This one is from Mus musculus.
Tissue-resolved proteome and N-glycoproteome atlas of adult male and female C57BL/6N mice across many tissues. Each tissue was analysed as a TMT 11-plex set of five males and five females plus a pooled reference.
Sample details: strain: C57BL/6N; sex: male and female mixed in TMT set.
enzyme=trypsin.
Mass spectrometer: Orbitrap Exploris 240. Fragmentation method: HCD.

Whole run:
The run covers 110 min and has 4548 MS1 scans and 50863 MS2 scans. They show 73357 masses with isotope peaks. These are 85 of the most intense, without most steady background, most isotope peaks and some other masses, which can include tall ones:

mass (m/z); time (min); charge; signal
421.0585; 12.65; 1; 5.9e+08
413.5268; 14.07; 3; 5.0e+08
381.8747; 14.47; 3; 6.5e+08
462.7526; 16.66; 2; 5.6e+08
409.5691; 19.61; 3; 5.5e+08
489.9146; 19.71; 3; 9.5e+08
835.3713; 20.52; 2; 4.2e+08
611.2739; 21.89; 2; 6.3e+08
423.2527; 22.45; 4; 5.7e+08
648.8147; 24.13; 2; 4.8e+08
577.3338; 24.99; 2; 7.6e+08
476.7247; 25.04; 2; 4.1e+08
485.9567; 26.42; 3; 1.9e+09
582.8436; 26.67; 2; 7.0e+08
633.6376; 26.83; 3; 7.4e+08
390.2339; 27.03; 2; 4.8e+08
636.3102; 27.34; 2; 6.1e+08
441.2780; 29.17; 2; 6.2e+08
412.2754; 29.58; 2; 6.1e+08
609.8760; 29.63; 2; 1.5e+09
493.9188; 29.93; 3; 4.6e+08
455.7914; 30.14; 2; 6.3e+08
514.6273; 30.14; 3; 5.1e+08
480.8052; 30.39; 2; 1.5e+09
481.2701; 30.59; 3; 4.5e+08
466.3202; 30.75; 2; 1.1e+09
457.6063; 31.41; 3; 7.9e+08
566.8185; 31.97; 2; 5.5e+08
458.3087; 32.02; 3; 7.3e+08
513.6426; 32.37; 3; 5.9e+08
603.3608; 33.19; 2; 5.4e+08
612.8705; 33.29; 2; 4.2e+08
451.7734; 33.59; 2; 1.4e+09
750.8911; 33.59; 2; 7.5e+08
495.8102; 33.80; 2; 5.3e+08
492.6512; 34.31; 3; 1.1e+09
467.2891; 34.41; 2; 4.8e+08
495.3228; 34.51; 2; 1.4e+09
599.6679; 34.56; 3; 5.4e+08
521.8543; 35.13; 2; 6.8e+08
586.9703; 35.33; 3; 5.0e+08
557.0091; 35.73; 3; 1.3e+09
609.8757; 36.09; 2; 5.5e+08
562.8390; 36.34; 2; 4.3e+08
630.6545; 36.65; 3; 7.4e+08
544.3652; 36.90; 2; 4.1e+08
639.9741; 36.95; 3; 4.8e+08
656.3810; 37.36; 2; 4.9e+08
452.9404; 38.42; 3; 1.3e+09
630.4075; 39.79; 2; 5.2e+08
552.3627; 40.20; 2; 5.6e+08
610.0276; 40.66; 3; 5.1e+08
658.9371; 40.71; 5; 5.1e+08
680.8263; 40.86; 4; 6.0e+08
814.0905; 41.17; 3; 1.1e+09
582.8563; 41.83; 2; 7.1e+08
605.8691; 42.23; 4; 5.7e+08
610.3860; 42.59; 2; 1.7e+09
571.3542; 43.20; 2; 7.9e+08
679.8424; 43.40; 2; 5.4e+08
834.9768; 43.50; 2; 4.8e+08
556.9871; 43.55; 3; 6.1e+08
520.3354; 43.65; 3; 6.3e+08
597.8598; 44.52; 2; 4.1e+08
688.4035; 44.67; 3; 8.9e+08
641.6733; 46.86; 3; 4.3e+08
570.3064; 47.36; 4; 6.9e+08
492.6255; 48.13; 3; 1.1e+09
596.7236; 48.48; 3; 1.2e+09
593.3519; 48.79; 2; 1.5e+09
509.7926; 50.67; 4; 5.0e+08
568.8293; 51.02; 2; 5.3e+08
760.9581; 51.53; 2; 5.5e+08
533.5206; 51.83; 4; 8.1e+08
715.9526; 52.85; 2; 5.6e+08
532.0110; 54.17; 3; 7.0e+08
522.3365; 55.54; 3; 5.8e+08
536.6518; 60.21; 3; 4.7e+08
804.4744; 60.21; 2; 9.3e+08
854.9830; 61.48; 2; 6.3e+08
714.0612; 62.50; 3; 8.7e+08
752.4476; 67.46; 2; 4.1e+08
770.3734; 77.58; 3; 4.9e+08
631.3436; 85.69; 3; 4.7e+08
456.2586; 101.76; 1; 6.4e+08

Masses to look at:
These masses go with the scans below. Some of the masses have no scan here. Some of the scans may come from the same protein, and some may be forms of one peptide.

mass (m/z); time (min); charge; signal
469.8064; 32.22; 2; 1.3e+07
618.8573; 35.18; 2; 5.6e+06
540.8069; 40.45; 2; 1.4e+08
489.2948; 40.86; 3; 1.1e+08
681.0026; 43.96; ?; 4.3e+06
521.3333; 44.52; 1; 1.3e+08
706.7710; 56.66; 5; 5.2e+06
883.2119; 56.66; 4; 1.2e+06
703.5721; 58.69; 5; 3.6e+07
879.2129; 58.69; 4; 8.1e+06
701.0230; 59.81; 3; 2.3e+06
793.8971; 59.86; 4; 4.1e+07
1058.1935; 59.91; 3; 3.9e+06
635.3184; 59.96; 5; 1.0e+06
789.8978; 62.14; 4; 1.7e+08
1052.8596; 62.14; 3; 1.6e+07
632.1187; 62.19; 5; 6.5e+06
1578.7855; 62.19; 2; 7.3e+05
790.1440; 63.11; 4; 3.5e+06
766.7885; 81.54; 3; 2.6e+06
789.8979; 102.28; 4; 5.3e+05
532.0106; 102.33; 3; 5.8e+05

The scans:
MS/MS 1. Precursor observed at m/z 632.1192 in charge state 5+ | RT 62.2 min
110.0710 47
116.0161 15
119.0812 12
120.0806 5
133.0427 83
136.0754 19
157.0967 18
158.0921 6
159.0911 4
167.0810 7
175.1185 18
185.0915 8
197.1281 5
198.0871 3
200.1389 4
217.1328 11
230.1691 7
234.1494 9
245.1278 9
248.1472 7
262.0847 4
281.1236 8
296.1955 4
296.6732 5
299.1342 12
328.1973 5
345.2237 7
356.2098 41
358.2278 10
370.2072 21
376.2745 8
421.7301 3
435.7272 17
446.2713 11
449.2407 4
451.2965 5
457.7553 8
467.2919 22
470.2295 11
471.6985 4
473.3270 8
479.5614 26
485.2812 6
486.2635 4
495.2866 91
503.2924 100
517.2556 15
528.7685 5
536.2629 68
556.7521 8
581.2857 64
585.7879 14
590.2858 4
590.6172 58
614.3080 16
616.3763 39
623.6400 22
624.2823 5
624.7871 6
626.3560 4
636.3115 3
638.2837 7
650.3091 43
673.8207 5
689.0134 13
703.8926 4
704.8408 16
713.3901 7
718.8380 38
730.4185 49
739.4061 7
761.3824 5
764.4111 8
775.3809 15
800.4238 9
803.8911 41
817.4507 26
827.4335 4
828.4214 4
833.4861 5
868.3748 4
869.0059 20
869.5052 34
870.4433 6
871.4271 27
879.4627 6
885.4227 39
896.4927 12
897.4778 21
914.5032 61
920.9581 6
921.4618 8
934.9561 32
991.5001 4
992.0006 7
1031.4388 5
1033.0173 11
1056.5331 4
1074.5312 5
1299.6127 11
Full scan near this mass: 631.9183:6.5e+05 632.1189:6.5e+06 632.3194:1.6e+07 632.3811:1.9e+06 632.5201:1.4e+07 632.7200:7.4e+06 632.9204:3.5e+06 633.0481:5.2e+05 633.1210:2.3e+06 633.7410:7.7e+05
Labelled peaks:
175.1185: y(1)
345.2237: y(3)
446.2713: y(4)
503.2924: y(5)
616.3763: y(6)
730.4185: y(7)
817.4507: y(8)
914.5032: y(9)
457.7553: y(9)(2+)
1074.5312: y(10)
358.2278: b(2)
495.2866: b(3)
248.1472: b(3)(2+)
296.6732: b(4)(2+)
739.4061: b(5)
370.2072: b(5)(2+)
870.4433: b(6)
435.7272: b(6)(2+)
1056.5331: b(7)
528.7685: b(7)(2+)
585.7879: b(8)(2+)
1299.6127: b(9)
650.3091: b(9)(2+)
718.8380: b(10)(2+)
479.5614: b(10)(3+)
775.3809: b(11)(2+)
517.2556: b(11)(3+)
803.8911: b(12)(2+)
536.2629: b(12)(3+)
885.4227: b(13)(2+)
590.6172: b(13)(3+)
934.9561: b(14)(2+)
623.6400: b(14)(3+)
991.5001: b(15)(2+)
158.0921: y(1)-NH3
328.1973: y(3)-NH3
485.2812: y(5)-H2O
486.2635: y(5)-NH3
713.3901: y(7)-NH3
800.4238: y(8)-NH3
896.4927: y(9)-H2O
897.4778: y(9)-NH3
449.2407: y(9)-NH3(2+)
1033.0173: b(16)-H2O(2+)
467.2919: a(3)
157.0967: PS-CO internal
167.0810: PS-H2O internal
185.0915: PS internal
217.1328: PF-CO internal
245.1278: PF internal
262.0847: TC[Carbamidomethyl] internal
281.1236: PSN-H2O internal
299.1342: PSN internal
110.0710: imm. H
120.0806: imm. F
133.0427: imm. C(cam)
136.0754: imm. Y
159.0911: imm. W
230.1691: tag ion
992.0006: b(15)(2+)+i
Proposed sequence: [TMT6plex]-AGHPFMWNEHLGYVLTC[Carbamidomethyl]PSNLGTGLR, firm

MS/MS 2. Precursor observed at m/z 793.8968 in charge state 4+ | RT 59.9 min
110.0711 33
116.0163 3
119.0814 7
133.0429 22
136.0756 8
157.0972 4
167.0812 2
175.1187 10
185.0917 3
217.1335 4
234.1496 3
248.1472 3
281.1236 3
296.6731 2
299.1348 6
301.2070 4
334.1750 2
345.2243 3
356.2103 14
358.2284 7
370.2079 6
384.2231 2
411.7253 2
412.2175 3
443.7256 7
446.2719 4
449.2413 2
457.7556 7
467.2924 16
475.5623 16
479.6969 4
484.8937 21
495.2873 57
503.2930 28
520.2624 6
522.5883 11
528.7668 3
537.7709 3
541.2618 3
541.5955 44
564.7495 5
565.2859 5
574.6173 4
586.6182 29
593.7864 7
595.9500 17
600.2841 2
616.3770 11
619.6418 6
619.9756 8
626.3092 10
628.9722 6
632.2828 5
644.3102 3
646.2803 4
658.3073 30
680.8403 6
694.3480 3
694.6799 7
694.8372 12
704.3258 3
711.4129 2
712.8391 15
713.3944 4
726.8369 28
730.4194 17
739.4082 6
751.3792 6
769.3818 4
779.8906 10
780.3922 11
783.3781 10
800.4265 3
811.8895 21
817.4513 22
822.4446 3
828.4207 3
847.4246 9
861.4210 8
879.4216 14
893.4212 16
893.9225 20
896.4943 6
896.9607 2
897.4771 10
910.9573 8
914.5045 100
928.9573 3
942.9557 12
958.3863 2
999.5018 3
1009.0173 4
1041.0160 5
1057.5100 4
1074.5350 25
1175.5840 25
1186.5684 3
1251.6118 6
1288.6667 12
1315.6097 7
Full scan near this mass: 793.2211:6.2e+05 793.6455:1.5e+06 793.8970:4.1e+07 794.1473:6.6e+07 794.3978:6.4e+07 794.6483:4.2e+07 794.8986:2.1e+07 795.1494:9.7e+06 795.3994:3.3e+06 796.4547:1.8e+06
Compared with scan 1, this peptide measures about 16.00 Da heavier. Recurring here: scan 1's y(4), y(5), y(6), y(7), y(8), y(9), y(9)(2+) and y(10). Moved by the same mass, divided by the ion's charge: that scan's b(6)(2+) to 443.7256, b(8)(2+) to 593.7864, b(9) to 1315.6097, b(9)(2+) to 658.3073, b(10)(2+) to 726.8369.
Labelled peaks:
175.1187: y(1)
345.2243: y(3)
446.2719: y(4)
503.2930: y(5)
616.3770: y(6)
730.4194: y(7)
817.4513: y(8)
914.5045: y(9)
457.7556: y(9)(2+)
1074.5350: y(10)
537.7709: y(10)(2+)
1175.5840: y(11)
1288.6667: y(12)
301.2070: b(1)
358.2284: b(2)
495.2873: b(3)
248.1472: b(3)(2+)
296.6731: b(4)(2+)
739.4082: b(5)
370.2079: b(5)(2+)
443.7256: b(6)(2+)
1186.5684: b(8)
593.7864: b(8)(2+)
1315.6097: b(9)
658.3073: b(9)(2+)
726.8369: b(10)(2+)
484.8937: b(10)(3+)
783.3781: b(11)(2+)
522.5883: b(11)(3+)
811.8895: b(12)(2+)
541.5955: b(12)(3+)
893.4212: b(13)(2+)
595.9500: b(13)(3+)
942.9557: b(14)(2+)
628.9722: b(14)(3+)
999.5018: b(15)(2+)
713.3944: y(7)-NH3
800.4265: y(8)-NH3
896.4943: y(9)-H2O
897.4771: y(9)-NH3
449.2413: y(9)-NH3(2+)
1057.5100: y(10)-NH3
528.7668: y(10)-H2O(2+)
822.4446: b(6)-CH4SO
1251.6118: b(9)-CH4SO
1041.0160: b(16)-H2O(2+)
467.2924: a(3)
711.4129: a(5)
157.0972: PS-CO internal
167.0812: PS-H2O internal
185.0917: PS internal
281.1236: PSN-H2O internal
299.1348: PSN internal
334.1750: LGY internal
412.2175: PSNL internal
110.0711: imm. H
133.0429: imm. C(cam)
136.0756: imm. Y
893.9225: b(13)(2+)+i
Proposed sequence: [TMT6plex]-AGHPFM[Oxidation]WNEHLGYVLTC[Carbamidomethyl]PSNLGTGLR, firm

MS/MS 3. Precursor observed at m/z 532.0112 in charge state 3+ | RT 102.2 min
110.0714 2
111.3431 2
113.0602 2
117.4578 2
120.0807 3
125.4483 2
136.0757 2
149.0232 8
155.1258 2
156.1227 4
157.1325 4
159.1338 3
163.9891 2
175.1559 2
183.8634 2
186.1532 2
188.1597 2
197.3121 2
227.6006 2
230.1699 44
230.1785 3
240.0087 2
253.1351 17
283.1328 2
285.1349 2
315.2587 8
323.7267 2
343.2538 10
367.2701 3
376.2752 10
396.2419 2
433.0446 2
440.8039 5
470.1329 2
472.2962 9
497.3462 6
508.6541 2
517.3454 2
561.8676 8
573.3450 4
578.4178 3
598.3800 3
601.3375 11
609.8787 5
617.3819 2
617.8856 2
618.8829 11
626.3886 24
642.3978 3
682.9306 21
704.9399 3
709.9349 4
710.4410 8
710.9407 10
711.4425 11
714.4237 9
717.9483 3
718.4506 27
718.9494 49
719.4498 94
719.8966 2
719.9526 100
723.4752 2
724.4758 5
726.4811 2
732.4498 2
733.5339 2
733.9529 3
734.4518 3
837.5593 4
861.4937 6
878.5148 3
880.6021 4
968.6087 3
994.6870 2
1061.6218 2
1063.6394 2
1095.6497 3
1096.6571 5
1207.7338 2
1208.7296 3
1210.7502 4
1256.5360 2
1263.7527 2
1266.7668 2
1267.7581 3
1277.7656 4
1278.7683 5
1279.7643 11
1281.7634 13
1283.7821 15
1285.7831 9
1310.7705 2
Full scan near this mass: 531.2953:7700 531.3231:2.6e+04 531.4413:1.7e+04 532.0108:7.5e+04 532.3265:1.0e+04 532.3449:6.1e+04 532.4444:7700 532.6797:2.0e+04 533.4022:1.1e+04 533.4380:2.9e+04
Labelled peaks:
376.2752: y(1)
733.5339: y(2)
367.2701: y(2)(2+)
880.6021: y(3)
440.8039: y(3)(2+)
497.3462: y(4)(2+)
561.8676: y(5)(2+)
626.3886: y(6)(2+)
343.2538: b(1)
472.2962: b(2)
601.3375: b(3)
714.4237: b(4)
861.4937: b(5)
609.8787: b(6)(2+)
617.3819: y(6)-H2O(2+)
315.2587: a(1)
573.3450: a(3)
120.0807: imm. F
230.1699: tag ion
617.8856: y(6)-H2O(2+)+i
Proposed sequence: [TMT6plex]-IEEIFK[TMT6plex]K[TMT6plex], firm

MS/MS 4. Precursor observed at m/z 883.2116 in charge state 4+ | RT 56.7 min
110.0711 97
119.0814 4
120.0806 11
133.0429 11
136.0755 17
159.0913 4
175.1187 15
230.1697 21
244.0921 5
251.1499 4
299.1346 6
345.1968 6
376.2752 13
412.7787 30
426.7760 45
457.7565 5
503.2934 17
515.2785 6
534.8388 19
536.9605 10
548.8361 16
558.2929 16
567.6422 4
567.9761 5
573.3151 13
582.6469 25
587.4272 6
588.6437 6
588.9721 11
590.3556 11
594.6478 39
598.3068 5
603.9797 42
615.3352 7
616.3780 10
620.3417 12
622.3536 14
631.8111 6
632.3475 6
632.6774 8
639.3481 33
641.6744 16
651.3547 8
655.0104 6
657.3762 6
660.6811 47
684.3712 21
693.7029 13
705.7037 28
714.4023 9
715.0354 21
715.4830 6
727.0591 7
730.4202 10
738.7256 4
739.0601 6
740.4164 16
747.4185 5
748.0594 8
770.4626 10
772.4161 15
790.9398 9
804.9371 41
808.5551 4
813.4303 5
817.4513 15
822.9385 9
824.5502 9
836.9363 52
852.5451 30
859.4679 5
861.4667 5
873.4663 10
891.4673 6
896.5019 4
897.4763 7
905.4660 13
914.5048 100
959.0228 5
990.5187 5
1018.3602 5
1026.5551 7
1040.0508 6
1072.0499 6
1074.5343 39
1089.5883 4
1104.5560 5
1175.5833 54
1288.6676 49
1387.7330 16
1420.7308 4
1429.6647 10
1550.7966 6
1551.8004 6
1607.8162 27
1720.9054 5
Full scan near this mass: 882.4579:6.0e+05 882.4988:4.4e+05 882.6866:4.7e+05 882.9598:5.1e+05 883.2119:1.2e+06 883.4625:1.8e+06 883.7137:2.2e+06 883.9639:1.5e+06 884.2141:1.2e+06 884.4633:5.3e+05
Against scan 2, the neutral mass is about 357.26 Da heavier. The peaks in common include scan 2's y(6), y(7), y(8), y(9), y(9)(2+), y(10), y(11) and y(12). Shifted by that mass, divided by the ion's charge: scan 2's b(2) to 715.4830 (b(3) here), b(3) to 852.5451 (b(4) here), b(3)(2+) to 426.7760 (b(4)(2+) here), b(5)(2+) to 548.8361 (b(6)(2+) here), b(6)(2+) to 622.3536 (b(7)(2+) here).
Labelled peaks:
175.1187: y(1)
503.2934: y(5)
616.3780: y(6)
730.4202: y(7)
817.4513: y(8)
914.5048: y(9)
457.7565: y(9)(2+)
1074.5343: y(10)
1175.5833: y(11)
1288.6676: y(12)
1387.7330: y(13)
1550.7966: y(14)
1607.8162: y(15)
1720.9054: y(16)
587.4272: b(1)
715.4830: b(3)
852.5451: b(4)
426.7760: b(4)(2+)
548.8361: b(6)(2+)
622.3536: b(7)(2+)
772.4161: b(9)(2+)
515.2785: b(9)(3+)
836.9363: b(10)(2+)
558.2929: b(10)(3+)
905.4660: b(11)(2+)
603.9797: b(11)(3+)
641.6744: b(12)(3+)
990.5187: b(13)(2+)
660.6811: b(13)(3+)
1072.0499: b(14)(2+)
715.0354: b(14)(3+)
748.0594: b(15)(3+)
896.5019: y(9)-H2O
897.4763: y(9)-NH3
824.5502: a(4)
244.0921: NE internal
251.1499: HL internal
299.1346: PSN internal
110.0711: imm. H
120.0806: imm. F
133.0429: imm. C(cam)
136.0755: imm. Y
159.0913: imm. W
230.1697: tag ion
1551.8004: y(14)+i
Proposed sequence: [TMT6plex]-K[TMT6plex]AGHPFM[Oxidation]WNEHLGYVLTC[Carbamidomethyl]PSNLGTGLR, firm

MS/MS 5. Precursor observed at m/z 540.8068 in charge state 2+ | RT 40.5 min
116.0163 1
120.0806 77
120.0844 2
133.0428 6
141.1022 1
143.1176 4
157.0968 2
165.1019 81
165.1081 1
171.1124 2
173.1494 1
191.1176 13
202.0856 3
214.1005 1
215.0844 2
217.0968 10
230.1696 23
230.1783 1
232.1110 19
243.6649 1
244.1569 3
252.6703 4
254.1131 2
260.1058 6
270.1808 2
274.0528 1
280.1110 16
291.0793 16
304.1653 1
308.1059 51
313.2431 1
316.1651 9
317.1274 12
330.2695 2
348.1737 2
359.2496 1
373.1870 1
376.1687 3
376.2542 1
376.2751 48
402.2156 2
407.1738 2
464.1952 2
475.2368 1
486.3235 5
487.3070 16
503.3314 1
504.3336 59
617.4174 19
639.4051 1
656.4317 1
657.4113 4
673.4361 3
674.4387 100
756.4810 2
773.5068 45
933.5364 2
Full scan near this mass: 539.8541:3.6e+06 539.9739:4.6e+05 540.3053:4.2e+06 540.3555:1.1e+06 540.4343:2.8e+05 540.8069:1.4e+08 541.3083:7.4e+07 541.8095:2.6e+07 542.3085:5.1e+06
Labelled peaks:
376.2751: y(1)
504.3336: y(2)
617.4174: y(3)
674.4387: y(4)
773.5068: y(5)
933.5364: y(6)
308.1059: b(2)
407.1738: b(3)
464.1952: b(4)
359.2496: y(1)-NH3
486.3235: y(2)-H2O
487.3070: y(2)-NH3
656.4317: y(4)-H2O
657.4113: y(4)-NH3
756.4810: y(5)-NH3
280.1110: a(2)
143.1176: GL-CO internal
157.0968: VG internal
171.1124: GL internal
232.1110: C[Carbamidomethyl]V-CO internal
260.1058: C[Carbamidomethyl]V internal
270.1808: VGL internal
317.1274: C[Carbamidomethyl]VG internal
120.0806: imm. F
133.0428: imm. C(cam)
230.1696: tag ion
Proposed sequence: FC[Carbamidomethyl]VGLQK[TMT6plex], firm

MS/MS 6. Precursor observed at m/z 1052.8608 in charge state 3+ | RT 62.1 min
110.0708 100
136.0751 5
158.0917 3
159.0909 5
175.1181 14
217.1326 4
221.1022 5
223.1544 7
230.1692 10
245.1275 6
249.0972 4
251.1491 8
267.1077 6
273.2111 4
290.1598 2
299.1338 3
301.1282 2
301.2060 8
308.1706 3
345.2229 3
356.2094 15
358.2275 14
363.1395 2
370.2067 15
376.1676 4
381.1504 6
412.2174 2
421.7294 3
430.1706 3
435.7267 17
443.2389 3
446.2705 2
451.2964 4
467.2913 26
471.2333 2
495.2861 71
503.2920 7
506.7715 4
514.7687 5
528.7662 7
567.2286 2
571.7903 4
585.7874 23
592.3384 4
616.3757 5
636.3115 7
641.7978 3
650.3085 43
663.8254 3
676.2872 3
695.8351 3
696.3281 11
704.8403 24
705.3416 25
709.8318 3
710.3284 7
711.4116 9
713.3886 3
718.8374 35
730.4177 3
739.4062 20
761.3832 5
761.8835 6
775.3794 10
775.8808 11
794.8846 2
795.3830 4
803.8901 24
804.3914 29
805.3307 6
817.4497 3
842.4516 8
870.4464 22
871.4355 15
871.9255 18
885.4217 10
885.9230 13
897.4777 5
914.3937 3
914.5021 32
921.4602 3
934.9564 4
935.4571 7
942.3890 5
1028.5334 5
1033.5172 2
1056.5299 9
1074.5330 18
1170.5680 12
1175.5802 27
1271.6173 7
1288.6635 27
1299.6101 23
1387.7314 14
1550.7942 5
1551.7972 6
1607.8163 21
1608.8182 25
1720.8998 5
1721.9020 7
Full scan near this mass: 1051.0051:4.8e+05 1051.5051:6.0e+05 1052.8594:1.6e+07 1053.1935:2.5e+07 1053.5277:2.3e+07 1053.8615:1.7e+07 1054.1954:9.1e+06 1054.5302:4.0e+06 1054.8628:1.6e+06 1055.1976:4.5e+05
Same neutral mass as scan 1, at another charge and at about the same time. Recurring here: that scan's y(3), y(4), y(5), y(6), y(7), y(8), y(9) and y(10).
Labelled peaks:
175.1181: y(1)
345.2229: y(3)
446.2705: y(4)
503.2920: y(5)
616.3757: y(6)
730.4177: y(7)
817.4497: y(8)
914.5021: y(9)
1074.5330: y(10)
1175.5802: y(11)
1288.6635: y(12)
1387.7314: y(13)
1550.7942: y(14)
1607.8163: y(15)
1720.8998: y(16)
301.2060: b(1)
358.2275: b(2)
495.2861: b(3)
592.3384: b(4)
739.4062: b(5)
370.2067: b(5)(2+)
870.4464: b(6)
435.7267: b(6)(2+)
1056.5299: b(7)
528.7662: b(7)(2+)
1170.5680: b(8)
585.7874: b(8)(2+)
1299.6101: b(9)
650.3085: b(9)(2+)
718.8374: b(10)(2+)
775.3794: b(11)(2+)
803.8901: b(12)(2+)
885.4217: b(13)(2+)
934.9564: b(14)(2+)
158.0917: y(1)-NH3
713.3886: y(7)-NH3
897.4777: y(9)-NH3
641.7978: b(9)-NH3(2+)
709.8318: b(10)-H2O(2+)
710.3284: b(10)-NH3(2+)
794.8846: b(12)-H2O(2+)
795.3830: b(12)-NH3(2+)
1033.5172: b(16)-NH3(2+)
273.2111: a(1)
467.2913: a(3)
711.4116: a(5)
842.4516: a(6)
1028.5334: a(7)
1271.6173: a(9)
217.1326: PF-CO internal
223.1544: HL-CO internal
245.1275: PF internal
249.0972: EH-H2O internal
251.1491: HL internal
267.1077: EH internal
299.1338: PSN internal
301.1282: WN internal
308.1706: HLG internal
363.1395: NEH-H2O internal
376.1676: PFM internal
381.1504: NEH internal
412.2174: PSNL internal
430.1706: WNE internal
471.2333: HLGY internal
567.2286: WNEH internal
676.2872: PFMWN internal
805.3307: PFMWNE internal
110.0708: imm. H
136.0751: imm. Y
159.0909: imm. W
230.1692: tag ion
775.8808: b(11)(2+)+i
804.3914: b(12)(2+)+i
885.9230: b(13)(2+)+i
935.4571: b(14)(2+)+i
1551.7972: y(14)+i
1608.8182: y(15)+i
1721.9020: y(16)+i
Proposed sequence: [TMT6plex]-AGHPFMWNEHLGYVLTC[Carbamidomethyl]PSNLGTGLR, firm

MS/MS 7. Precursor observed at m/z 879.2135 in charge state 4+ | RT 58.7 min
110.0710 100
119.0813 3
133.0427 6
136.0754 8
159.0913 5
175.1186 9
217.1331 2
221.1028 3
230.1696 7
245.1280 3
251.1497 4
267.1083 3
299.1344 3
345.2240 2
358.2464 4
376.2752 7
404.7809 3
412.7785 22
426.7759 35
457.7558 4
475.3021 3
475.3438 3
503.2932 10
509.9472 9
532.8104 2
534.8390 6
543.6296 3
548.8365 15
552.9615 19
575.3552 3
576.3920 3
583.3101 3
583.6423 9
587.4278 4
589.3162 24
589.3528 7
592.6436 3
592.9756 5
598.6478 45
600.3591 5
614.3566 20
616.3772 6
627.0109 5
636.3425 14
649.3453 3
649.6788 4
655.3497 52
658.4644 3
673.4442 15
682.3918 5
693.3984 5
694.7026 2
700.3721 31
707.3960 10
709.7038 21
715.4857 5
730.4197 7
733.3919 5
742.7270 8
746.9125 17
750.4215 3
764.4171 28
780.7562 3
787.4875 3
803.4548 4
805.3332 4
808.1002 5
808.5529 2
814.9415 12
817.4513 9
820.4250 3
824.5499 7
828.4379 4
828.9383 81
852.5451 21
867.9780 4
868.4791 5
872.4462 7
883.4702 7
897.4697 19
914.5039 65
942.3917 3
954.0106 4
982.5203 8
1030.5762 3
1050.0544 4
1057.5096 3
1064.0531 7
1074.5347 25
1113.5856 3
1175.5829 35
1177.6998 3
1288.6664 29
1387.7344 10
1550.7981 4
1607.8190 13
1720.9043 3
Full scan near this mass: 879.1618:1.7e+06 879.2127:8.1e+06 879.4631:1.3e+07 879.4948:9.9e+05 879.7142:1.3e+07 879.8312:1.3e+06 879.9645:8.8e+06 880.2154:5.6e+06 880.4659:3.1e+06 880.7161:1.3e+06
Against scan 4, the neutral mass is about 15.99 Da lighter. The peaks in common include scan 4's y(9)(2+), y(10), y(11), y(12), y(13), y(14), y(15) and y(16). Moved by the same mass, divided by the ion's charge: scan 4's b(7)(2+) to 614.3566, b(9)(2+) to 764.4171, b(9)(3+) to 509.9472, b(10)(2+) to 828.9383, b(10)(3+) to 552.9615.
Labelled peaks:
175.1186: y(1)
345.2240: y(3)
503.2932: y(5)
616.3772: y(6)
730.4197: y(7)
817.4513: y(8)
914.5039: y(9)
457.7558: y(9)(2+)
1074.5347: y(10)
1175.5829: y(11)
1288.6664: y(12)
1387.7344: y(13)
1550.7981: y(14)
1607.8190: y(15)
1720.9043: y(16)
587.4278: b(1)
658.4644: b(2)
715.4857: b(3)
358.2464: b(3)(2+)
852.5451: b(4)
426.7759: b(4)(2+)
475.3021: b(5)(2+)
548.8365: b(6)(2+)
614.3566: b(7)(2+)
707.3960: b(8)(2+)
764.4171: b(9)(2+)
509.9472: b(9)(3+)
828.9383: b(10)(2+)
552.9615: b(10)(3+)
897.4697: b(11)(2+)
598.6478: b(11)(3+)
954.0106: b(12)(2+)
636.3425: b(12)(3+)
982.5203: b(13)(2+)
655.3497: b(13)(3+)
1064.0531: b(14)(2+)
709.7038: b(14)(3+)
1113.5856: b(15)(2+)
742.7270: b(15)(3+)
1057.5096: y(10)-NH3
820.4250: b(10)-NH3(2+)
824.5499: a(4)
217.1331: PF-CO internal
245.1280: PF internal
251.1497: HL internal
267.1083: EH internal
299.1344: PSN internal
805.3332: PFMWNE internal
110.0710: imm. H
133.0427: imm. C(cam)
136.0754: imm. Y
159.0913: imm. W
230.1696: tag ion
Proposed sequence: [TMT6plex]-K[TMT6plex]AGHPFMWNEHLGYVLTC[Carbamidomethyl]PSNLGTGLR, firm

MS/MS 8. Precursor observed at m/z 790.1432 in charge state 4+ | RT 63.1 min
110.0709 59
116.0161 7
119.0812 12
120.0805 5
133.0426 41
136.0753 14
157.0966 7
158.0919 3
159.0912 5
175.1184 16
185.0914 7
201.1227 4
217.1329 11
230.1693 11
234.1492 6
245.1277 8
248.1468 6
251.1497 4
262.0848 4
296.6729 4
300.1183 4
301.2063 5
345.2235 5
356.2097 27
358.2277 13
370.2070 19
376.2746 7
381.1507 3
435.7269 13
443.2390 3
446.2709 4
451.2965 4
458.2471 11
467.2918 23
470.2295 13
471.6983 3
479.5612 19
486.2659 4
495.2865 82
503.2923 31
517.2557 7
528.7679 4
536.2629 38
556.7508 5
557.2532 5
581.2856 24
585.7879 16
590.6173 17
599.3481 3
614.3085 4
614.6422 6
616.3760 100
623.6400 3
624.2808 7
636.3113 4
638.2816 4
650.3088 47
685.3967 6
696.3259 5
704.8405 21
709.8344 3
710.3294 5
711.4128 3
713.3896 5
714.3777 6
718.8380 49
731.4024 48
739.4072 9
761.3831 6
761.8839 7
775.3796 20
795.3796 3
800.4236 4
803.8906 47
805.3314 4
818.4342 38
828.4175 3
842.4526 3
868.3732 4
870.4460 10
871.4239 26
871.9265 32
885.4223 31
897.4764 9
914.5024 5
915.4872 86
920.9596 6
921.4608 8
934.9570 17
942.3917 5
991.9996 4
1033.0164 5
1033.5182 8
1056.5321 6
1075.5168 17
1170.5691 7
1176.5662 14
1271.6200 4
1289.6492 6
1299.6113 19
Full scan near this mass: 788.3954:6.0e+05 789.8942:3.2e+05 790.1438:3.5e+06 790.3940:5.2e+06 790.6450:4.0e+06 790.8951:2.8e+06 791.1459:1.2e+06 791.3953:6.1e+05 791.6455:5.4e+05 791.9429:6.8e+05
Relative to scan 6, the neutral mass is about 0.98 Da heavier. The peaks in common include that scan's b(12)(2+), b(13)(2+), b(14)(2+), y(1), y(3), y(4), y(5) and y(6). Moved by the same mass: that scan's y(7) to 731.4024, y(8) to 818.4342, y(9) to 915.4872, y(10) to 1075.5168, y(11) to 1176.5662.
Labelled peaks:
175.1184: y(1)
345.2235: y(3)
446.2709: y(4)
503.2923: y(5)
616.3760: y(6)
731.4024: y(7)
818.4342: y(8)
915.4872: y(9)
458.2471: y(9)(2+)
1075.5168: y(10)
1176.5662: y(11)
1289.6492: y(12)
301.2063: b(1)
358.2277: b(2)
495.2865: b(3)
248.1468: b(3)(2+)
296.6729: b(4)(2+)
739.4072: b(5)
370.2070: b(5)(2+)
870.4460: b(6)
435.7269: b(6)(2+)
1056.5321: b(7)
528.7679: b(7)(2+)
1170.5691: b(8)
585.7879: b(8)(2+)
1299.6113: b(9)
650.3088: b(9)(2+)
718.8380: b(10)(2+)
479.5612: b(10)(3+)
775.3796: b(11)(2+)
517.2557: b(11)(3+)
803.8906: b(12)(2+)
536.2629: b(12)(3+)
885.4223: b(13)(2+)
590.6173: b(13)(3+)
934.9570: b(14)(2+)
623.6400: b(14)(3+)
158.0919: y(1)-NH3
486.2659: y(5)-NH3
599.3481: y(6)-NH3
713.3896: y(7)-H2O
714.3777: y(7)-NH3
800.4236: y(8)-H2O
897.4764: y(9)-H2O
921.4608: y(17)-NH3(2+)
709.8344: b(10)-H2O(2+)
710.3294: b(10)-NH3(2+)
795.3796: b(12)-NH3(2+)
1033.0164: b(16)-H2O(2+)
1033.5182: b(16)-NH3(2+)
467.2918: a(3)
711.4128: a(5)
842.4526: a(6)
1271.6200: a(9)
157.0966: PS-CO internal
185.0914: PS internal
217.1329: PF-CO internal
245.1277: PF internal
251.1497: HL internal
262.0848: TC[Carbamidomethyl] internal
300.1183: PSN[Deamidated] internal
381.1507: NEH internal
805.3314: PFMWNE internal
110.0709: imm. H
120.0805: imm. F
133.0426: imm. C(cam)
136.0753: imm. Y
159.0912: imm. W
230.1693: tag ion
Proposed sequence: [TMT6plex]-AGHPFMWNEHLGYVLTC[Carbamidomethyl]PSN[Deamidated]LGTGLR, firm

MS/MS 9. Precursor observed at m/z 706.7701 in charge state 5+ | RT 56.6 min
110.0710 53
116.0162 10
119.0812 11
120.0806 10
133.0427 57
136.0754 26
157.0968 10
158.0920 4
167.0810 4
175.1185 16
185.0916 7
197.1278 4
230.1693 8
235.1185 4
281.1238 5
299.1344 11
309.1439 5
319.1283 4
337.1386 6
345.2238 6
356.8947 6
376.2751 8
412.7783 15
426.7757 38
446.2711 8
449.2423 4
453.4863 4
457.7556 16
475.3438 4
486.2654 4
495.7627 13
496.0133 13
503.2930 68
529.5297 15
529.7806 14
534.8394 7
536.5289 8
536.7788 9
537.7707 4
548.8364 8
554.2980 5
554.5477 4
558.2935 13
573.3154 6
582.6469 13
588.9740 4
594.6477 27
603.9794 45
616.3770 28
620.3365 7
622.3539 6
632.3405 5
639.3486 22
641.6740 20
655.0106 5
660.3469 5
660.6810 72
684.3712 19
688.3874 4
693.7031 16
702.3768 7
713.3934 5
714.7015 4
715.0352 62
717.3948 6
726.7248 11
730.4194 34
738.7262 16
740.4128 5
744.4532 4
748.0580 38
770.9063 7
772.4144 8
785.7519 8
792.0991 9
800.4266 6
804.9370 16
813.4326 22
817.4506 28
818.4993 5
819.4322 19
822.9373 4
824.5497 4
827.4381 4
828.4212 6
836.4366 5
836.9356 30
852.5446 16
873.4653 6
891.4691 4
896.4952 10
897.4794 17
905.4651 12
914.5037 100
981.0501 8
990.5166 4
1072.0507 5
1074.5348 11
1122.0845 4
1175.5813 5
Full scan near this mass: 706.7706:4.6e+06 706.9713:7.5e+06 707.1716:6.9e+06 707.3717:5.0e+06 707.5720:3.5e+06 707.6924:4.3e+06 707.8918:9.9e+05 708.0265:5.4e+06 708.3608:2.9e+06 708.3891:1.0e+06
Same neutral mass as scan 4, at another charge and at about the same time. Shared peaks include scan 4's y(5), y(6), y(7), y(8), y(9), y(9)(2+), y(10) and y(11).
Labelled peaks:
175.1185: y(1)
345.2238: y(3)
446.2711: y(4)
503.2930: y(5)
616.3770: y(6)
730.4194: y(7)
817.4506: y(8)
914.5037: y(9)
457.7556: y(9)(2+)
1074.5348: y(10)
537.7707: y(10)(2+)
1175.5813: y(11)
852.5446: b(4)
426.7757: b(4)(2+)
548.8364: b(6)(2+)
622.3539: b(7)(2+)
772.4144: b(9)(2+)
836.9356: b(10)(2+)
558.2935: b(10)(3+)
905.4651: b(11)(2+)
603.9794: b(11)(3+)
641.6740: b(12)(3+)
990.5166: b(13)(2+)
660.6810: b(13)(3+)
1072.0507: b(14)(2+)
715.0352: b(14)(3+)
748.0580: b(15)(3+)
785.7519: b(16)(3+)
819.4322: b(17)(3+)
158.0920: y(1)-NH3
486.2654: y(5)-NH3
713.3934: y(7)-NH3
800.4266: y(8)-NH3
896.4952: y(9)-H2O
897.4794: y(9)-NH3
449.2423: y(9)-NH3(2+)
828.4212: b(10)-NH3(2+)
824.5497: a(4)
157.0968: PS-CO internal
167.0810: PS-H2O internal
185.0916: PS internal
235.1185: HP internal
281.1238: PSN-H2O internal
299.1344: PSN internal
110.0710: imm. H
120.0806: imm. F
133.0427: imm. C(cam)
136.0754: imm. Y
230.1693: tag ion
Proposed sequence: [TMT6plex]-K[TMT6plex]AGHPFM[Oxidation]WNEHLGYVLTC[Carbamidomethyl]PSNLGTGLR, firm

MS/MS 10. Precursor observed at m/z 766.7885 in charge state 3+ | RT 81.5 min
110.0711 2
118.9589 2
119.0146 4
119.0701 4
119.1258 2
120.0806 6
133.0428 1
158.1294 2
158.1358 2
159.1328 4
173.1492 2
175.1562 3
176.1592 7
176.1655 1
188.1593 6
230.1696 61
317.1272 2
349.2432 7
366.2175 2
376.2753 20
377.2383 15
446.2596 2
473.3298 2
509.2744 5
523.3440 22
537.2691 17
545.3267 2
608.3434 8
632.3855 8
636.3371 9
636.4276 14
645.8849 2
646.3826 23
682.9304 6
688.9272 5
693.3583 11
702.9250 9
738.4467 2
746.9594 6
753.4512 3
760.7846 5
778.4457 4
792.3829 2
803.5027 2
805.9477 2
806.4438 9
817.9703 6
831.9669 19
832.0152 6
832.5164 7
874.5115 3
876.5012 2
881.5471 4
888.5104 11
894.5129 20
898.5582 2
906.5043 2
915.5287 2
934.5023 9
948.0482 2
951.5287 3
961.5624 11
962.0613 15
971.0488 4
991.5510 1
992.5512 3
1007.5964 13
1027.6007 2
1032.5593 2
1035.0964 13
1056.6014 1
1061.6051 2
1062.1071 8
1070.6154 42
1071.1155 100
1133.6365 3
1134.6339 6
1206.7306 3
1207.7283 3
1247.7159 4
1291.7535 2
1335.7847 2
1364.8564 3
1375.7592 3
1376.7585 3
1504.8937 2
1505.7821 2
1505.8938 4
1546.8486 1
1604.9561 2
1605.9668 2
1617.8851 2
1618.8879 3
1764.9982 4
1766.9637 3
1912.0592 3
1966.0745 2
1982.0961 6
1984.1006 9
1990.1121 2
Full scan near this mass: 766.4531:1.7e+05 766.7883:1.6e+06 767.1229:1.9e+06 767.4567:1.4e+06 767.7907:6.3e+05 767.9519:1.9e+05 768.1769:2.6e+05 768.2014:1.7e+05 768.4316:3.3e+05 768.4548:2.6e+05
Labelled peaks:
376.2753: y(1)
523.3440: y(2)
636.4276: y(3)
894.5129: y(5)
1007.5964: y(6)
1364.8564: y(7)
682.9304: y(7)(2+)
746.9594: y(8)(2+)
803.5027: y(9)(2+)
832.0152: y(10)(2+)
881.5471: y(11)(2+)
961.5624: y(12)(2+)
377.2383: b(1)
537.2691: b(2)
636.3371: b(3)
693.3583: b(4)
806.4438: b(5)
934.5023: b(6)
1291.7535: b(7)
646.3826: b(7)(2+)
702.9250: b(8)(2+)
831.9669: b(10)(2+)
888.5104: b(11)(2+)
876.5012: y(5)-H2O
738.4467: y(8)-NH3(2+)
349.2432: a(1)
509.2744: a(2)
608.3434: a(3)
778.4457: a(5)
906.5043: a(6)
760.7846: prec-H2O(3+)
317.1272: C[Carbamidomethyl]VG internal
120.0806: imm. F
133.0428: imm. C(cam)
230.1696: tag ion
832.5164: y(10)(2+)+i
962.0613: y(12)(2+)+i
Proposed sequence: [TMT6plex]-FC[Carbamidomethyl]VGLQK[TMT6plex]IEEIFK[TMT6plex], firm

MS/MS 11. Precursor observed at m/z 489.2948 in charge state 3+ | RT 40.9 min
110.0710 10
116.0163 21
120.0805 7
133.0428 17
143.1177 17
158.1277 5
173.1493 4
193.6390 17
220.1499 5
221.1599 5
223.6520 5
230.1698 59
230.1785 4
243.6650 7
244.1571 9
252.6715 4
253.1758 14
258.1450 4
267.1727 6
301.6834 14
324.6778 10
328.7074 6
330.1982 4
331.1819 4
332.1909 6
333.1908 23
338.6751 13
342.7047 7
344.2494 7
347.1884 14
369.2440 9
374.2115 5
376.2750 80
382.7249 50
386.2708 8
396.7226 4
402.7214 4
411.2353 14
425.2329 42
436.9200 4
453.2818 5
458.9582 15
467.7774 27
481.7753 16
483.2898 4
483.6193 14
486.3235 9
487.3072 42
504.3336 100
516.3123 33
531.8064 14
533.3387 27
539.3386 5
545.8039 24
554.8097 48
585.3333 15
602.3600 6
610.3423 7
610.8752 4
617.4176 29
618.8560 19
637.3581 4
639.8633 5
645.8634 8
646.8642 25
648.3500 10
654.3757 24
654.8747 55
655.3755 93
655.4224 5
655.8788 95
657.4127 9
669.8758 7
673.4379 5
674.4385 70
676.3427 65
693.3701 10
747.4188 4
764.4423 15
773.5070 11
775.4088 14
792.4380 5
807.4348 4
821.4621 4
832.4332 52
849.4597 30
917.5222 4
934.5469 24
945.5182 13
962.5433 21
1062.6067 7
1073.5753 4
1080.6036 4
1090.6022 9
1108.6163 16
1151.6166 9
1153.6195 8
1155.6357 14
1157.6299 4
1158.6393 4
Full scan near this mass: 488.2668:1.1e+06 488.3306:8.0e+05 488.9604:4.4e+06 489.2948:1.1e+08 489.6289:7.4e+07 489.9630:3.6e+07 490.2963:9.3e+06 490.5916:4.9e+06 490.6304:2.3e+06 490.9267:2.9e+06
Relative to scan 5, the neutral mass is about 385.26 Da heavier. Recurring here: scan 5's y(1), y(2), y(3), y(4) and y(5). Moved by the same mass: scan 5's b(2) to 693.3701 (b(3) here), b(3) to 792.4380 (b(4) here), b(4) to 849.4597 (b(5) here).
Labelled peaks:
376.2750: y(1)
504.3336: y(2)
252.6715: y(2)(2+)
617.4176: y(3)
674.4385: y(4)
773.5070: y(5)
1080.6036: y(7)
386.2708: b(1)
193.6390: b(1)(2+)
533.3387: b(2)
267.1727: b(2)(2+)
693.3701: b(3)
347.1884: b(3)(2+)
792.4380: b(4)
396.7226: b(4)(2+)
849.4597: b(5)
425.2329: b(5)(2+)
962.5433: b(6)
481.7753: b(6)(2+)
1090.6022: b(7)
545.8039: b(7)(2+)
486.3235: y(2)-H2O
487.3072: y(2)-NH3
244.1571: y(2)-NH3(2+)
657.4127: y(4)-NH3
516.3123: b(2)-NH3
676.3427: b(3)-NH3
338.6751: b(3)-NH3(2+)
775.4088: b(4)-NH3
832.4332: b(5)-NH3
945.5182: b(6)-NH3
1073.5753: b(7)-NH3
764.4423: a(4)
821.4621: a(5)
934.5469: a(6)
1062.6067: a(7)
483.2898: prec-H2O(3+)
483.6193: prec-NH3(3+)
120.0805: imm. F
133.0428: imm. C(cam)
230.1698: tag ion
Proposed sequence: [TMT6plex]-RFC[Carbamidomethyl]VGLQK[TMT6plex], firm

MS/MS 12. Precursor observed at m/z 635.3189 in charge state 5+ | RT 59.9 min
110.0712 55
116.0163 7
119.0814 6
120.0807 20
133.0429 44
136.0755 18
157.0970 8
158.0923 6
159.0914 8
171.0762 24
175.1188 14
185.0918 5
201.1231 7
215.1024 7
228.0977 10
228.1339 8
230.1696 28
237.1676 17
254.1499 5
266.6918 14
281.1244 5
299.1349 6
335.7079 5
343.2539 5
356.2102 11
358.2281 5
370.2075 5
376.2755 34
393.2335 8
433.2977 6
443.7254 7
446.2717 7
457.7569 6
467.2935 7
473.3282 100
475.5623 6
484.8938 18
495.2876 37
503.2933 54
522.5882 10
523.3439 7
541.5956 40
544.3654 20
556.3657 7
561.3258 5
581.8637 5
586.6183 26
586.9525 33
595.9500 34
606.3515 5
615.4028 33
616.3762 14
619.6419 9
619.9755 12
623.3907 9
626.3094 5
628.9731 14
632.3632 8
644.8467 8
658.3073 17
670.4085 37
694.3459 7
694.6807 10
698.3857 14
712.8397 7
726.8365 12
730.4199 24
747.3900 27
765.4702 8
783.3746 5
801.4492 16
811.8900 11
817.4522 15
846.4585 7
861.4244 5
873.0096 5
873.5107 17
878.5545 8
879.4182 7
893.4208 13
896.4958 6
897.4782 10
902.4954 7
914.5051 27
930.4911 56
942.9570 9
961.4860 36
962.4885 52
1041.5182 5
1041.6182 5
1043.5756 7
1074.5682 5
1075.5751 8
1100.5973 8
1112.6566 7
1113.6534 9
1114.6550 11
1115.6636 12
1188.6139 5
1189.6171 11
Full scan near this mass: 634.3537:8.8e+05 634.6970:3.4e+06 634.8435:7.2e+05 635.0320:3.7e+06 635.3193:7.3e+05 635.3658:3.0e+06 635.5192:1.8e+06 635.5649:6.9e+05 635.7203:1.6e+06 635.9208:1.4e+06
Same neutral mass as scan 2, in a different charge state and at about the same time. Recurring here: scan 2's y(1), y(4), y(5), y(6), y(7), y(8), y(9) and y(9)(2+).
Labelled peaks:
175.1188: y(1)
446.2717: y(4)
503.2933: y(5)
616.3762: y(6)
730.4199: y(7)
817.4522: y(8)
914.5051: y(9)
457.7569: y(9)(2+)
358.2281: b(2)
495.2876: b(3)
370.2075: b(5)(2+)
443.7254: b(6)(2+)
658.3073: b(9)(2+)
726.8365: b(10)(2+)
484.8938: b(10)(3+)
783.3746: b(11)(2+)
522.5882: b(11)(3+)
811.8900: b(12)(2+)
541.5956: b(12)(3+)
893.4208: b(13)(2+)
595.9500: b(13)(3+)
942.9570: b(14)(2+)
628.9731: b(14)(3+)
158.0923: y(1)-NH3
896.4958: y(9)-H2O
897.4782: y(9)-NH3
467.2935: a(3)
281.1244: PSN-H2O internal
299.1349: PSN internal
110.0712: imm. H
120.0807: imm. F
133.0429: imm. C(cam)
136.0755: imm. Y
159.0914: imm. W
230.1696: tag ion
Proposed sequence: [TMT6plex]-AGHPFM[Oxidation]WNEHLGYVLTC[Carbamidomethyl]PSNLGTGLR, firm
Likely co-fragmented peptide: [TMT6plex]-ISMADVDLNVAAPK[TMT6plex] (3+, m/z 634.70): y(1) 376.2755, y(2) 473.3282, y(3) 544.3654, b(3) 561.3258, y(4) 615.4028, b(4) 632.3632, b(5) 747.3900, b(6) 846.4585, b(7) 961.4860, b(8) 1074.5682, b(9) 1188.6139

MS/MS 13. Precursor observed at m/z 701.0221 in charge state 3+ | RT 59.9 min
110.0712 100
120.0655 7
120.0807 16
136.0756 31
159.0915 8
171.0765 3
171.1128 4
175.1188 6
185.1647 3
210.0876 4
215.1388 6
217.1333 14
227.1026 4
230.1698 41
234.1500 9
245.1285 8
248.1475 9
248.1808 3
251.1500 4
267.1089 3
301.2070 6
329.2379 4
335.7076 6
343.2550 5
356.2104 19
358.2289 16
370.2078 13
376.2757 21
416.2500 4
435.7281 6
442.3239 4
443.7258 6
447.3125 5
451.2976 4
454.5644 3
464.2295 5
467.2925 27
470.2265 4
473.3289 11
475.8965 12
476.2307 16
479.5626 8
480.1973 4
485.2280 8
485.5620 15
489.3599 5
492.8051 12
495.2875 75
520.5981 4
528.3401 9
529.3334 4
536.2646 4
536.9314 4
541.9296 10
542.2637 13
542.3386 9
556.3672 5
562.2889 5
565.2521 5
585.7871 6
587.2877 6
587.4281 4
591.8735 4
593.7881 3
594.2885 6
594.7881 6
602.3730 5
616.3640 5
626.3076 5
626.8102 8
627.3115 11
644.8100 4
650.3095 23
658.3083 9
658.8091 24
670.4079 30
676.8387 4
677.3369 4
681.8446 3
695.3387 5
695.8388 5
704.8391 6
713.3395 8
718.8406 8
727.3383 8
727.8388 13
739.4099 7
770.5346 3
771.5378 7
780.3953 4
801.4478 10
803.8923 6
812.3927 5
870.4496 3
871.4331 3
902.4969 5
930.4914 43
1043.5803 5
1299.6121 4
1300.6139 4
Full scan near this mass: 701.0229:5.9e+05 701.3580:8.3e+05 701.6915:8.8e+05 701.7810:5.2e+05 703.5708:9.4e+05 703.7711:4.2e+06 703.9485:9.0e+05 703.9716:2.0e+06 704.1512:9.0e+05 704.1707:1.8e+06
Compared with scan 1, the neutral mass is about 1055.52 Da lighter. The peaks in common include that scan's b(5)(2+), b(6), b(6)(2+), b(8)(2+), b(9), b(9)(2+), b(10)(2+) and b(12)(2+).
Labelled peaks:
120.0655: y(1)
536.2646: y(13)(3+)
301.2070: b(1)
358.2289: b(2)
495.2875: b(3)
248.1475: b(3)(2+)
739.4099: b(5)
370.2078: b(5)(2+)
870.4496: b(6)
435.7281: b(6)(2+)
585.7871: b(8)(2+)
1299.6121: b(9)
650.3095: b(9)(2+)
718.8406: b(10)(2+)
803.8923: b(12)(2+)
215.1388: y(2)-H2O
467.2925: a(3)
110.0712: imm. H
120.0807: imm. F
136.0756: imm. Y
159.0915: imm. W
230.1698: tag ion
1300.6139: b(9)+i
Proposed sequence: [TMT6plex]-AGHPFMWNEHLGYVLT, firm

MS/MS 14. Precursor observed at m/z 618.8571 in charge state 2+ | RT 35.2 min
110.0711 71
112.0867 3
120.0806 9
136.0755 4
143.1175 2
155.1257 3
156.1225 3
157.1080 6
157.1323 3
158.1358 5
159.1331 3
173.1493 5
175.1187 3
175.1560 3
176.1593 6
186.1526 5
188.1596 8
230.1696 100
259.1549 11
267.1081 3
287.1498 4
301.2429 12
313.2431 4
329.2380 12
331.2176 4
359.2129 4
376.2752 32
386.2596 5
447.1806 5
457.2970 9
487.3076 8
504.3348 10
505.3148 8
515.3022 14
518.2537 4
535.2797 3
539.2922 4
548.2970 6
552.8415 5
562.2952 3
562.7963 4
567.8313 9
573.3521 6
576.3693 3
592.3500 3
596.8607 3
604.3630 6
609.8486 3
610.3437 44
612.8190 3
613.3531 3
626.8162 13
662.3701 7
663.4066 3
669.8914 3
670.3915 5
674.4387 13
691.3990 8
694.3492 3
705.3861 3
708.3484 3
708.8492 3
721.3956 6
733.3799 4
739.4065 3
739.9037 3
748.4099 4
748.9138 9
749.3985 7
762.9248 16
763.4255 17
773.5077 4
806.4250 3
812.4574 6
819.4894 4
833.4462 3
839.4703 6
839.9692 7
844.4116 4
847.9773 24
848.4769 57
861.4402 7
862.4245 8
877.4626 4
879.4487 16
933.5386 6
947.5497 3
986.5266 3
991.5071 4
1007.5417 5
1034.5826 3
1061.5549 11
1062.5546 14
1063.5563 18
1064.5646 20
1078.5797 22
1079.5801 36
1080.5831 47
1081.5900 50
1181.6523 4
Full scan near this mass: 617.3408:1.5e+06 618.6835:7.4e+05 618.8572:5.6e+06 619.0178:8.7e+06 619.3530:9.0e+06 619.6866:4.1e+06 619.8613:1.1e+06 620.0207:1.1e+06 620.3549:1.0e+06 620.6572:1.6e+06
Against scan 11, the neutral mass is about 229.16 Da lighter. Shared peaks include scan 11's y(1), y(2), y(4) and y(5). Shifted by that mass: that scan's b(6) to 733.3799, b(7) to 861.4402.
Labelled peaks:
376.2752: y(1)
504.3348: y(2)
674.4387: y(4)
773.5077: y(5)
933.5386: y(6)
733.3799: b(6)
861.4402: b(7)
487.3076: y(2)-NH3
287.1498: b(2)-NH3
447.1806: b(3)-NH3
844.4116: b(7)-NH3
705.3861: a(6)
833.4462: a(7)
609.8486: prec-H2O(2+)
610.3437: prec-NH3(2+)
112.0867: imm. R-NH3
120.0806: imm. F
230.1696: tag ion
Proposed sequence: RFC[Carbamidomethyl]VGLQK[TMT6plex], fair

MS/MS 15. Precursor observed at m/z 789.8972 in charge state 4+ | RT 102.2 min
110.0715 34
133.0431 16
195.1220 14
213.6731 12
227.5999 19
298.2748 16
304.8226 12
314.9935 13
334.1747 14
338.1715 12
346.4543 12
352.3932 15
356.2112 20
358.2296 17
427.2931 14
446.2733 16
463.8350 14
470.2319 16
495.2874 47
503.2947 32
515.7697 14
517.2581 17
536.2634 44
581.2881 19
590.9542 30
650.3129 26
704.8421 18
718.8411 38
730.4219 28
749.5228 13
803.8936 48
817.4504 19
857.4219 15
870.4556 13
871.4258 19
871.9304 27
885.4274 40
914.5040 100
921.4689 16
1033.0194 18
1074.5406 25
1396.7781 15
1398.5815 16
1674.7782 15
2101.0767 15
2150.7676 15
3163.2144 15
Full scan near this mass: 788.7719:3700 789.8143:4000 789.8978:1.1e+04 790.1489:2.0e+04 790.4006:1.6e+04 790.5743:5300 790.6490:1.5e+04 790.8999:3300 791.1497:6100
Same neutral mass as scan 1, at another charge, but 40 min later. Shared peaks include that scan's b(12)(3+), b(13)(2+), y(4), y(5), y(7), y(8), y(9) and y(10).
Labelled peaks:
446.2733: y(4)
503.2947: y(5)
730.4219: y(7)
817.4504: y(8)
914.5040: y(9)
1074.5406: y(10)
358.2296: b(2)
495.2874: b(3)
870.4556: b(6)
650.3129: b(9)(2+)
718.8411: b(10)(2+)
517.2581: b(11)(3+)
803.8936: b(12)(2+)
536.2634: b(12)(3+)
885.4274: b(13)(2+)
1033.0194: b(16)-H2O(2+)
334.1747: LGY internal
110.0715: imm. H
133.0431: imm. C(cam)
Proposed sequence: [TMT6plex]-AGHPFMWNEHLGYVLTC[Carbamidomethyl]PSNLGTGLR, firm

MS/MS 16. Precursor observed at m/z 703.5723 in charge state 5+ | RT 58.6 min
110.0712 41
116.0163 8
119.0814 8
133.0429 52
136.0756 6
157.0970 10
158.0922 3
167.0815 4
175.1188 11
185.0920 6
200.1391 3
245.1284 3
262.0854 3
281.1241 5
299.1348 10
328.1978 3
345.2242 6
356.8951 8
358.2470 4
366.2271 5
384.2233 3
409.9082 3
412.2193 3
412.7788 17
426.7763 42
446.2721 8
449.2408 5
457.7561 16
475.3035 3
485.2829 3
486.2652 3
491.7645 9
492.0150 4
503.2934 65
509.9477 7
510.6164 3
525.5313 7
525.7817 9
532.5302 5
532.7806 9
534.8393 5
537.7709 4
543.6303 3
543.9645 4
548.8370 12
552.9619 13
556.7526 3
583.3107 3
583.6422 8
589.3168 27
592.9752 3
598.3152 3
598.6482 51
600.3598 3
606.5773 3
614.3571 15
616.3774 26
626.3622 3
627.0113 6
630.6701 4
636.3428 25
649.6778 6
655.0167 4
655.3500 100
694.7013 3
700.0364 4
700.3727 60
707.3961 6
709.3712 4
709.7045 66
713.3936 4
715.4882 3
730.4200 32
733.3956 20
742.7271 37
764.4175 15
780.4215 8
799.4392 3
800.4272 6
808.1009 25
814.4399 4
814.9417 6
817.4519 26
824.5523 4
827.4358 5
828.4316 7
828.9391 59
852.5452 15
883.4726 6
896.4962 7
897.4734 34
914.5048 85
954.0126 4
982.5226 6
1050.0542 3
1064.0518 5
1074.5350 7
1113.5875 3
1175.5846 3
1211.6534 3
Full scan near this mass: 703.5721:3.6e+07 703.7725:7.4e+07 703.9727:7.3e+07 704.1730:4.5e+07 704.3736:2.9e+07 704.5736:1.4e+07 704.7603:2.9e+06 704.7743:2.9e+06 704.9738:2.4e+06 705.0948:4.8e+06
Same neutral mass as scan 7, in a different charge state and at about the same time. Shared peaks include scan 7's y(5), y(6), y(7), y(8), y(9), y(9)(2+), y(10) and y(11).
Labelled peaks:
175.1188: y(1)
345.2242: y(3)
446.2721: y(4)
503.2934: y(5)
616.3774: y(6)
730.4200: y(7)
817.4519: y(8)
914.5048: y(9)
457.7561: y(9)(2+)
1074.5350: y(10)
537.7709: y(10)(2+)
1175.5846: y(11)
715.4882: b(3)
358.2470: b(3)(2+)
852.5452: b(4)
426.7763: b(4)(2+)
475.3035: b(5)(2+)
548.8370: b(6)(2+)
366.2271: b(6)(3+)
614.3571: b(7)(2+)
409.9082: b(7)(3+)
707.3961: b(8)(2+)
764.4175: b(9)(2+)
509.9477: b(9)(3+)
828.9391: b(10)(2+)
552.9619: b(10)(3+)
897.4734: b(11)(2+)
598.6482: b(11)(3+)
954.0126: b(12)(2+)
636.3428: b(12)(3+)
982.5226: b(13)(2+)
655.3500: b(13)(3+)
1064.0518: b(14)(2+)
709.7045: b(14)(3+)
1113.5875: b(15)(2+)
742.7271: b(15)(3+)
780.4215: b(16)(3+)
158.0922: y(1)-NH3
328.1978: y(3)-NH3
485.2829: y(5)-H2O
486.2652: y(5)-NH3
713.3936: y(7)-NH3
799.4392: y(8)-H2O
800.4272: y(8)-NH3
896.4962: y(9)-H2O
449.2408: y(9)-NH3(2+)
1211.6534: b(17)-H2O(2+)
824.5523: a(4)
157.0970: PS-CO internal
167.0815: PS-H2O internal
185.0920: PS internal
245.1284: PF internal
262.0854: TC[Carbamidomethyl] internal
281.1241: PSN-H2O internal
299.1348: PSN internal
412.2193: PSNL internal
110.0712: imm. H
133.0429: imm. C(cam)
136.0756: imm. Y
Proposed sequence: [TMT6plex]-K[TMT6plex]AGHPFMWNEHLGYVLTC[Carbamidomethyl]PSNLGTGLR, good

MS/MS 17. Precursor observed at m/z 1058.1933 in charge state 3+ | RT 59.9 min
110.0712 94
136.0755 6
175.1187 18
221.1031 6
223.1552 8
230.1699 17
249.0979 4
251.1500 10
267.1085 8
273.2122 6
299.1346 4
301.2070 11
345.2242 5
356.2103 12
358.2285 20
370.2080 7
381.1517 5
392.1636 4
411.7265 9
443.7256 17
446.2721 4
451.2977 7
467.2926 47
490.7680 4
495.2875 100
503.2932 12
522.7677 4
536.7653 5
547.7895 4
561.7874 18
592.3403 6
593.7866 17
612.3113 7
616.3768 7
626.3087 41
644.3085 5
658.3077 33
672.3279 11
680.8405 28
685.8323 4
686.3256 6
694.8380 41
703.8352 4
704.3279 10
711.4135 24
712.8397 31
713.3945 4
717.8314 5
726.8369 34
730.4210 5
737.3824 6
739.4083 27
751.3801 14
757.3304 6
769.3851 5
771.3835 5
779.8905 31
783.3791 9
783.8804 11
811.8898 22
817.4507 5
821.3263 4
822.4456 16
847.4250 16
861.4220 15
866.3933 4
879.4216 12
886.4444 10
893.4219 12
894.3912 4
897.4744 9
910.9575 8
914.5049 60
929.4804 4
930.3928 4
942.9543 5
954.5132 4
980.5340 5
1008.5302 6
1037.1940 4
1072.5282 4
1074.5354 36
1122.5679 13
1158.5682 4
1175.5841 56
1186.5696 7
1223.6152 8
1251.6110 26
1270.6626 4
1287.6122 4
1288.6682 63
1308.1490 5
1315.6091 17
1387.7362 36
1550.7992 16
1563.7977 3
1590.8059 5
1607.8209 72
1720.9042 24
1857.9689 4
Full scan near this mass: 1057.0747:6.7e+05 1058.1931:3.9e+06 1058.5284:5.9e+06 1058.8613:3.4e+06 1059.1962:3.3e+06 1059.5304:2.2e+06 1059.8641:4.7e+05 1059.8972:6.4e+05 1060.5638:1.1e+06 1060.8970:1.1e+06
Same neutral mass as scan 2, in a different charge state and at about the same time. Recurring here: that scan's y(5), y(6), y(7), y(8), y(9), y(10), y(11) and y(12).
Labelled peaks:
175.1187: y(1)
345.2242: y(3)
446.2721: y(4)
503.2932: y(5)
616.3768: y(6)
730.4210: y(7)
817.4507: y(8)
914.5049: y(9)
1074.5354: y(10)
1175.5841: y(11)
1288.6682: y(12)
1387.7362: y(13)
1550.7992: y(14)
1607.8209: y(15)
1720.9042: y(16)
1857.9689: y(17)
929.4804: y(17)(2+)
301.2070: b(1)
358.2285: b(2)
495.2875: b(3)
592.3403: b(4)
739.4083: b(5)
370.2080: b(5)(2+)
886.4444: b(6)
443.7256: b(6)(2+)
1072.5282: b(7)
536.7653: b(7)(2+)
1186.5696: b(8)
593.7866: b(8)(2+)
1315.6091: b(9)
658.3077: b(9)(2+)
726.8369: b(10)(2+)
783.3791: b(11)(2+)
811.8898: b(12)(2+)
893.4219: b(13)(2+)
942.9543: b(14)(2+)
713.3945: y(7)-NH3
897.4744: y(9)-NH3
1270.6626: y(12)-H2O
1590.8059: y(15)-NH3
822.4456: b(6)-CH4SO
1008.5302: b(7)-CH4SO
1122.5679: b(8)-CH4SO
1251.6110: b(9)-CH4SO
717.8314: b(10)-H2O(2+)
273.2122: a(1)
467.2926: a(3)
711.4135: a(5)
1158.5682: a(8)
1287.6122: a(9)
223.1552: HL-CO internal
249.0979: EH-H2O internal
251.1500: HL internal
267.1085: EH internal
299.1346: PSN internal
381.1517: NEH internal
392.1636: PFM[Oxidation] internal
821.3263: PFM[Oxidation]WNE internal
110.0712: imm. H
136.0755: imm. Y
230.1699: tag ion
783.8804: b(11)(2+)+i
Proposed sequence: [TMT6plex]-AGHPFM[Oxidation]WNEHLGYVLTC[Carbamidomethyl]PSNLGTGLR, firm

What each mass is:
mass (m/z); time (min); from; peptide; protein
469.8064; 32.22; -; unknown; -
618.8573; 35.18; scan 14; RFC[Carbamidomethyl]VGLQK[TMT6plex] (uncertain); Ckm, if the peptide is right
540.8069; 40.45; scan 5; FC[Carbamidomethyl]VGLQK[TMT6plex]; Ckm
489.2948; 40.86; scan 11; [TMT6plex]-RFC[Carbamidomethyl]VGLQK[TMT6plex]; Ckm
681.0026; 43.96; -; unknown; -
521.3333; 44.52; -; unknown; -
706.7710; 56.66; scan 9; [TMT6plex]-K[TMT6plex]AGHPFM[Oxidation]WNEHLGYVLTC[Carbamidomethyl]PSNLGTGLR; Ckm
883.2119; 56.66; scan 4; [TMT6plex]-K[TMT6plex]AGHPFM[Oxidation]WNEHLGYVLTC[Carbamidomethyl]PSNLGTGLR; Ckm
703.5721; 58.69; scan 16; [TMT6plex]-K[TMT6plex]AGHPFMWNEHLGYVLTC[Carbamidomethyl]PSNLGTGLR; Ckm
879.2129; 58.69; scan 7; [TMT6plex]-K[TMT6plex]AGHPFMWNEHLGYVLTC[Carbamidomethyl]PSNLGTGLR; Ckm
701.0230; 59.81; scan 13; [TMT6plex]-AGHPFMWNEHLGYVLT; Ckm
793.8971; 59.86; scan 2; [TMT6plex]-AGHPFM[Oxidation]WNEHLGYVLTC[Carbamidomethyl]PSNLGTGLR; Ckm
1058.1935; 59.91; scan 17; [TMT6plex]-AGHPFM[Oxidation]WNEHLGYVLTC[Carbamidomethyl]PSNLGTGLR; Ckm
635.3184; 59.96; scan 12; [TMT6plex]-AGHPFM[Oxidation]WNEHLGYVLTC[Carbamidomethyl]PSNLGTGLR; Ckm
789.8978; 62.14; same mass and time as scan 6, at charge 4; [TMT6plex]-AGHPFMWNEHLGYVLTC[Carbamidomethyl]PSNLGTGLR; Ckm
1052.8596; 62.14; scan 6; [TMT6plex]-AGHPFMWNEHLGYVLTC[Carbamidomethyl]PSNLGTGLR; Ckm
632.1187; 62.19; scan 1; [TMT6plex]-AGHPFMWNEHLGYVLTC[Carbamidomethyl]PSNLGTGLR; Ckm
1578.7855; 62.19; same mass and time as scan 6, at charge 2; [TMT6plex]-AGHPFMWNEHLGYVLTC[Carbamidomethyl]PSNLGTGLR; Ckm
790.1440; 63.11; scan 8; [TMT6plex]-AGHPFMWNEHLGYVLTC[Carbamidomethyl]PSN[Deamidated]LGTGLR; Ckm
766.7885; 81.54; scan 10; [TMT6plex]-FC[Carbamidomethyl]VGLQK[TMT6plex]IEEIFK[TMT6plex]; Ckm
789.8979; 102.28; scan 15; [TMT6plex]-AGHPFMWNEHLGYVLTC[Carbamidomethyl]PSNLGTGLR; Ckm
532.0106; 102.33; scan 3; [TMT6plex]-IEEIFK[TMT6plex]K[TMT6plex]; Ckm

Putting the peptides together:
- Scans 1, 2, 3, 4, 5, 6, 7, 8, 9, 10, 11, 12, 13, 15, 16 and 17: 7 peptides of Creatine kinase M-type (Ckm, P07310). These scans cover residues 252-292 of its 381 residues. Scan 14 may belong here too.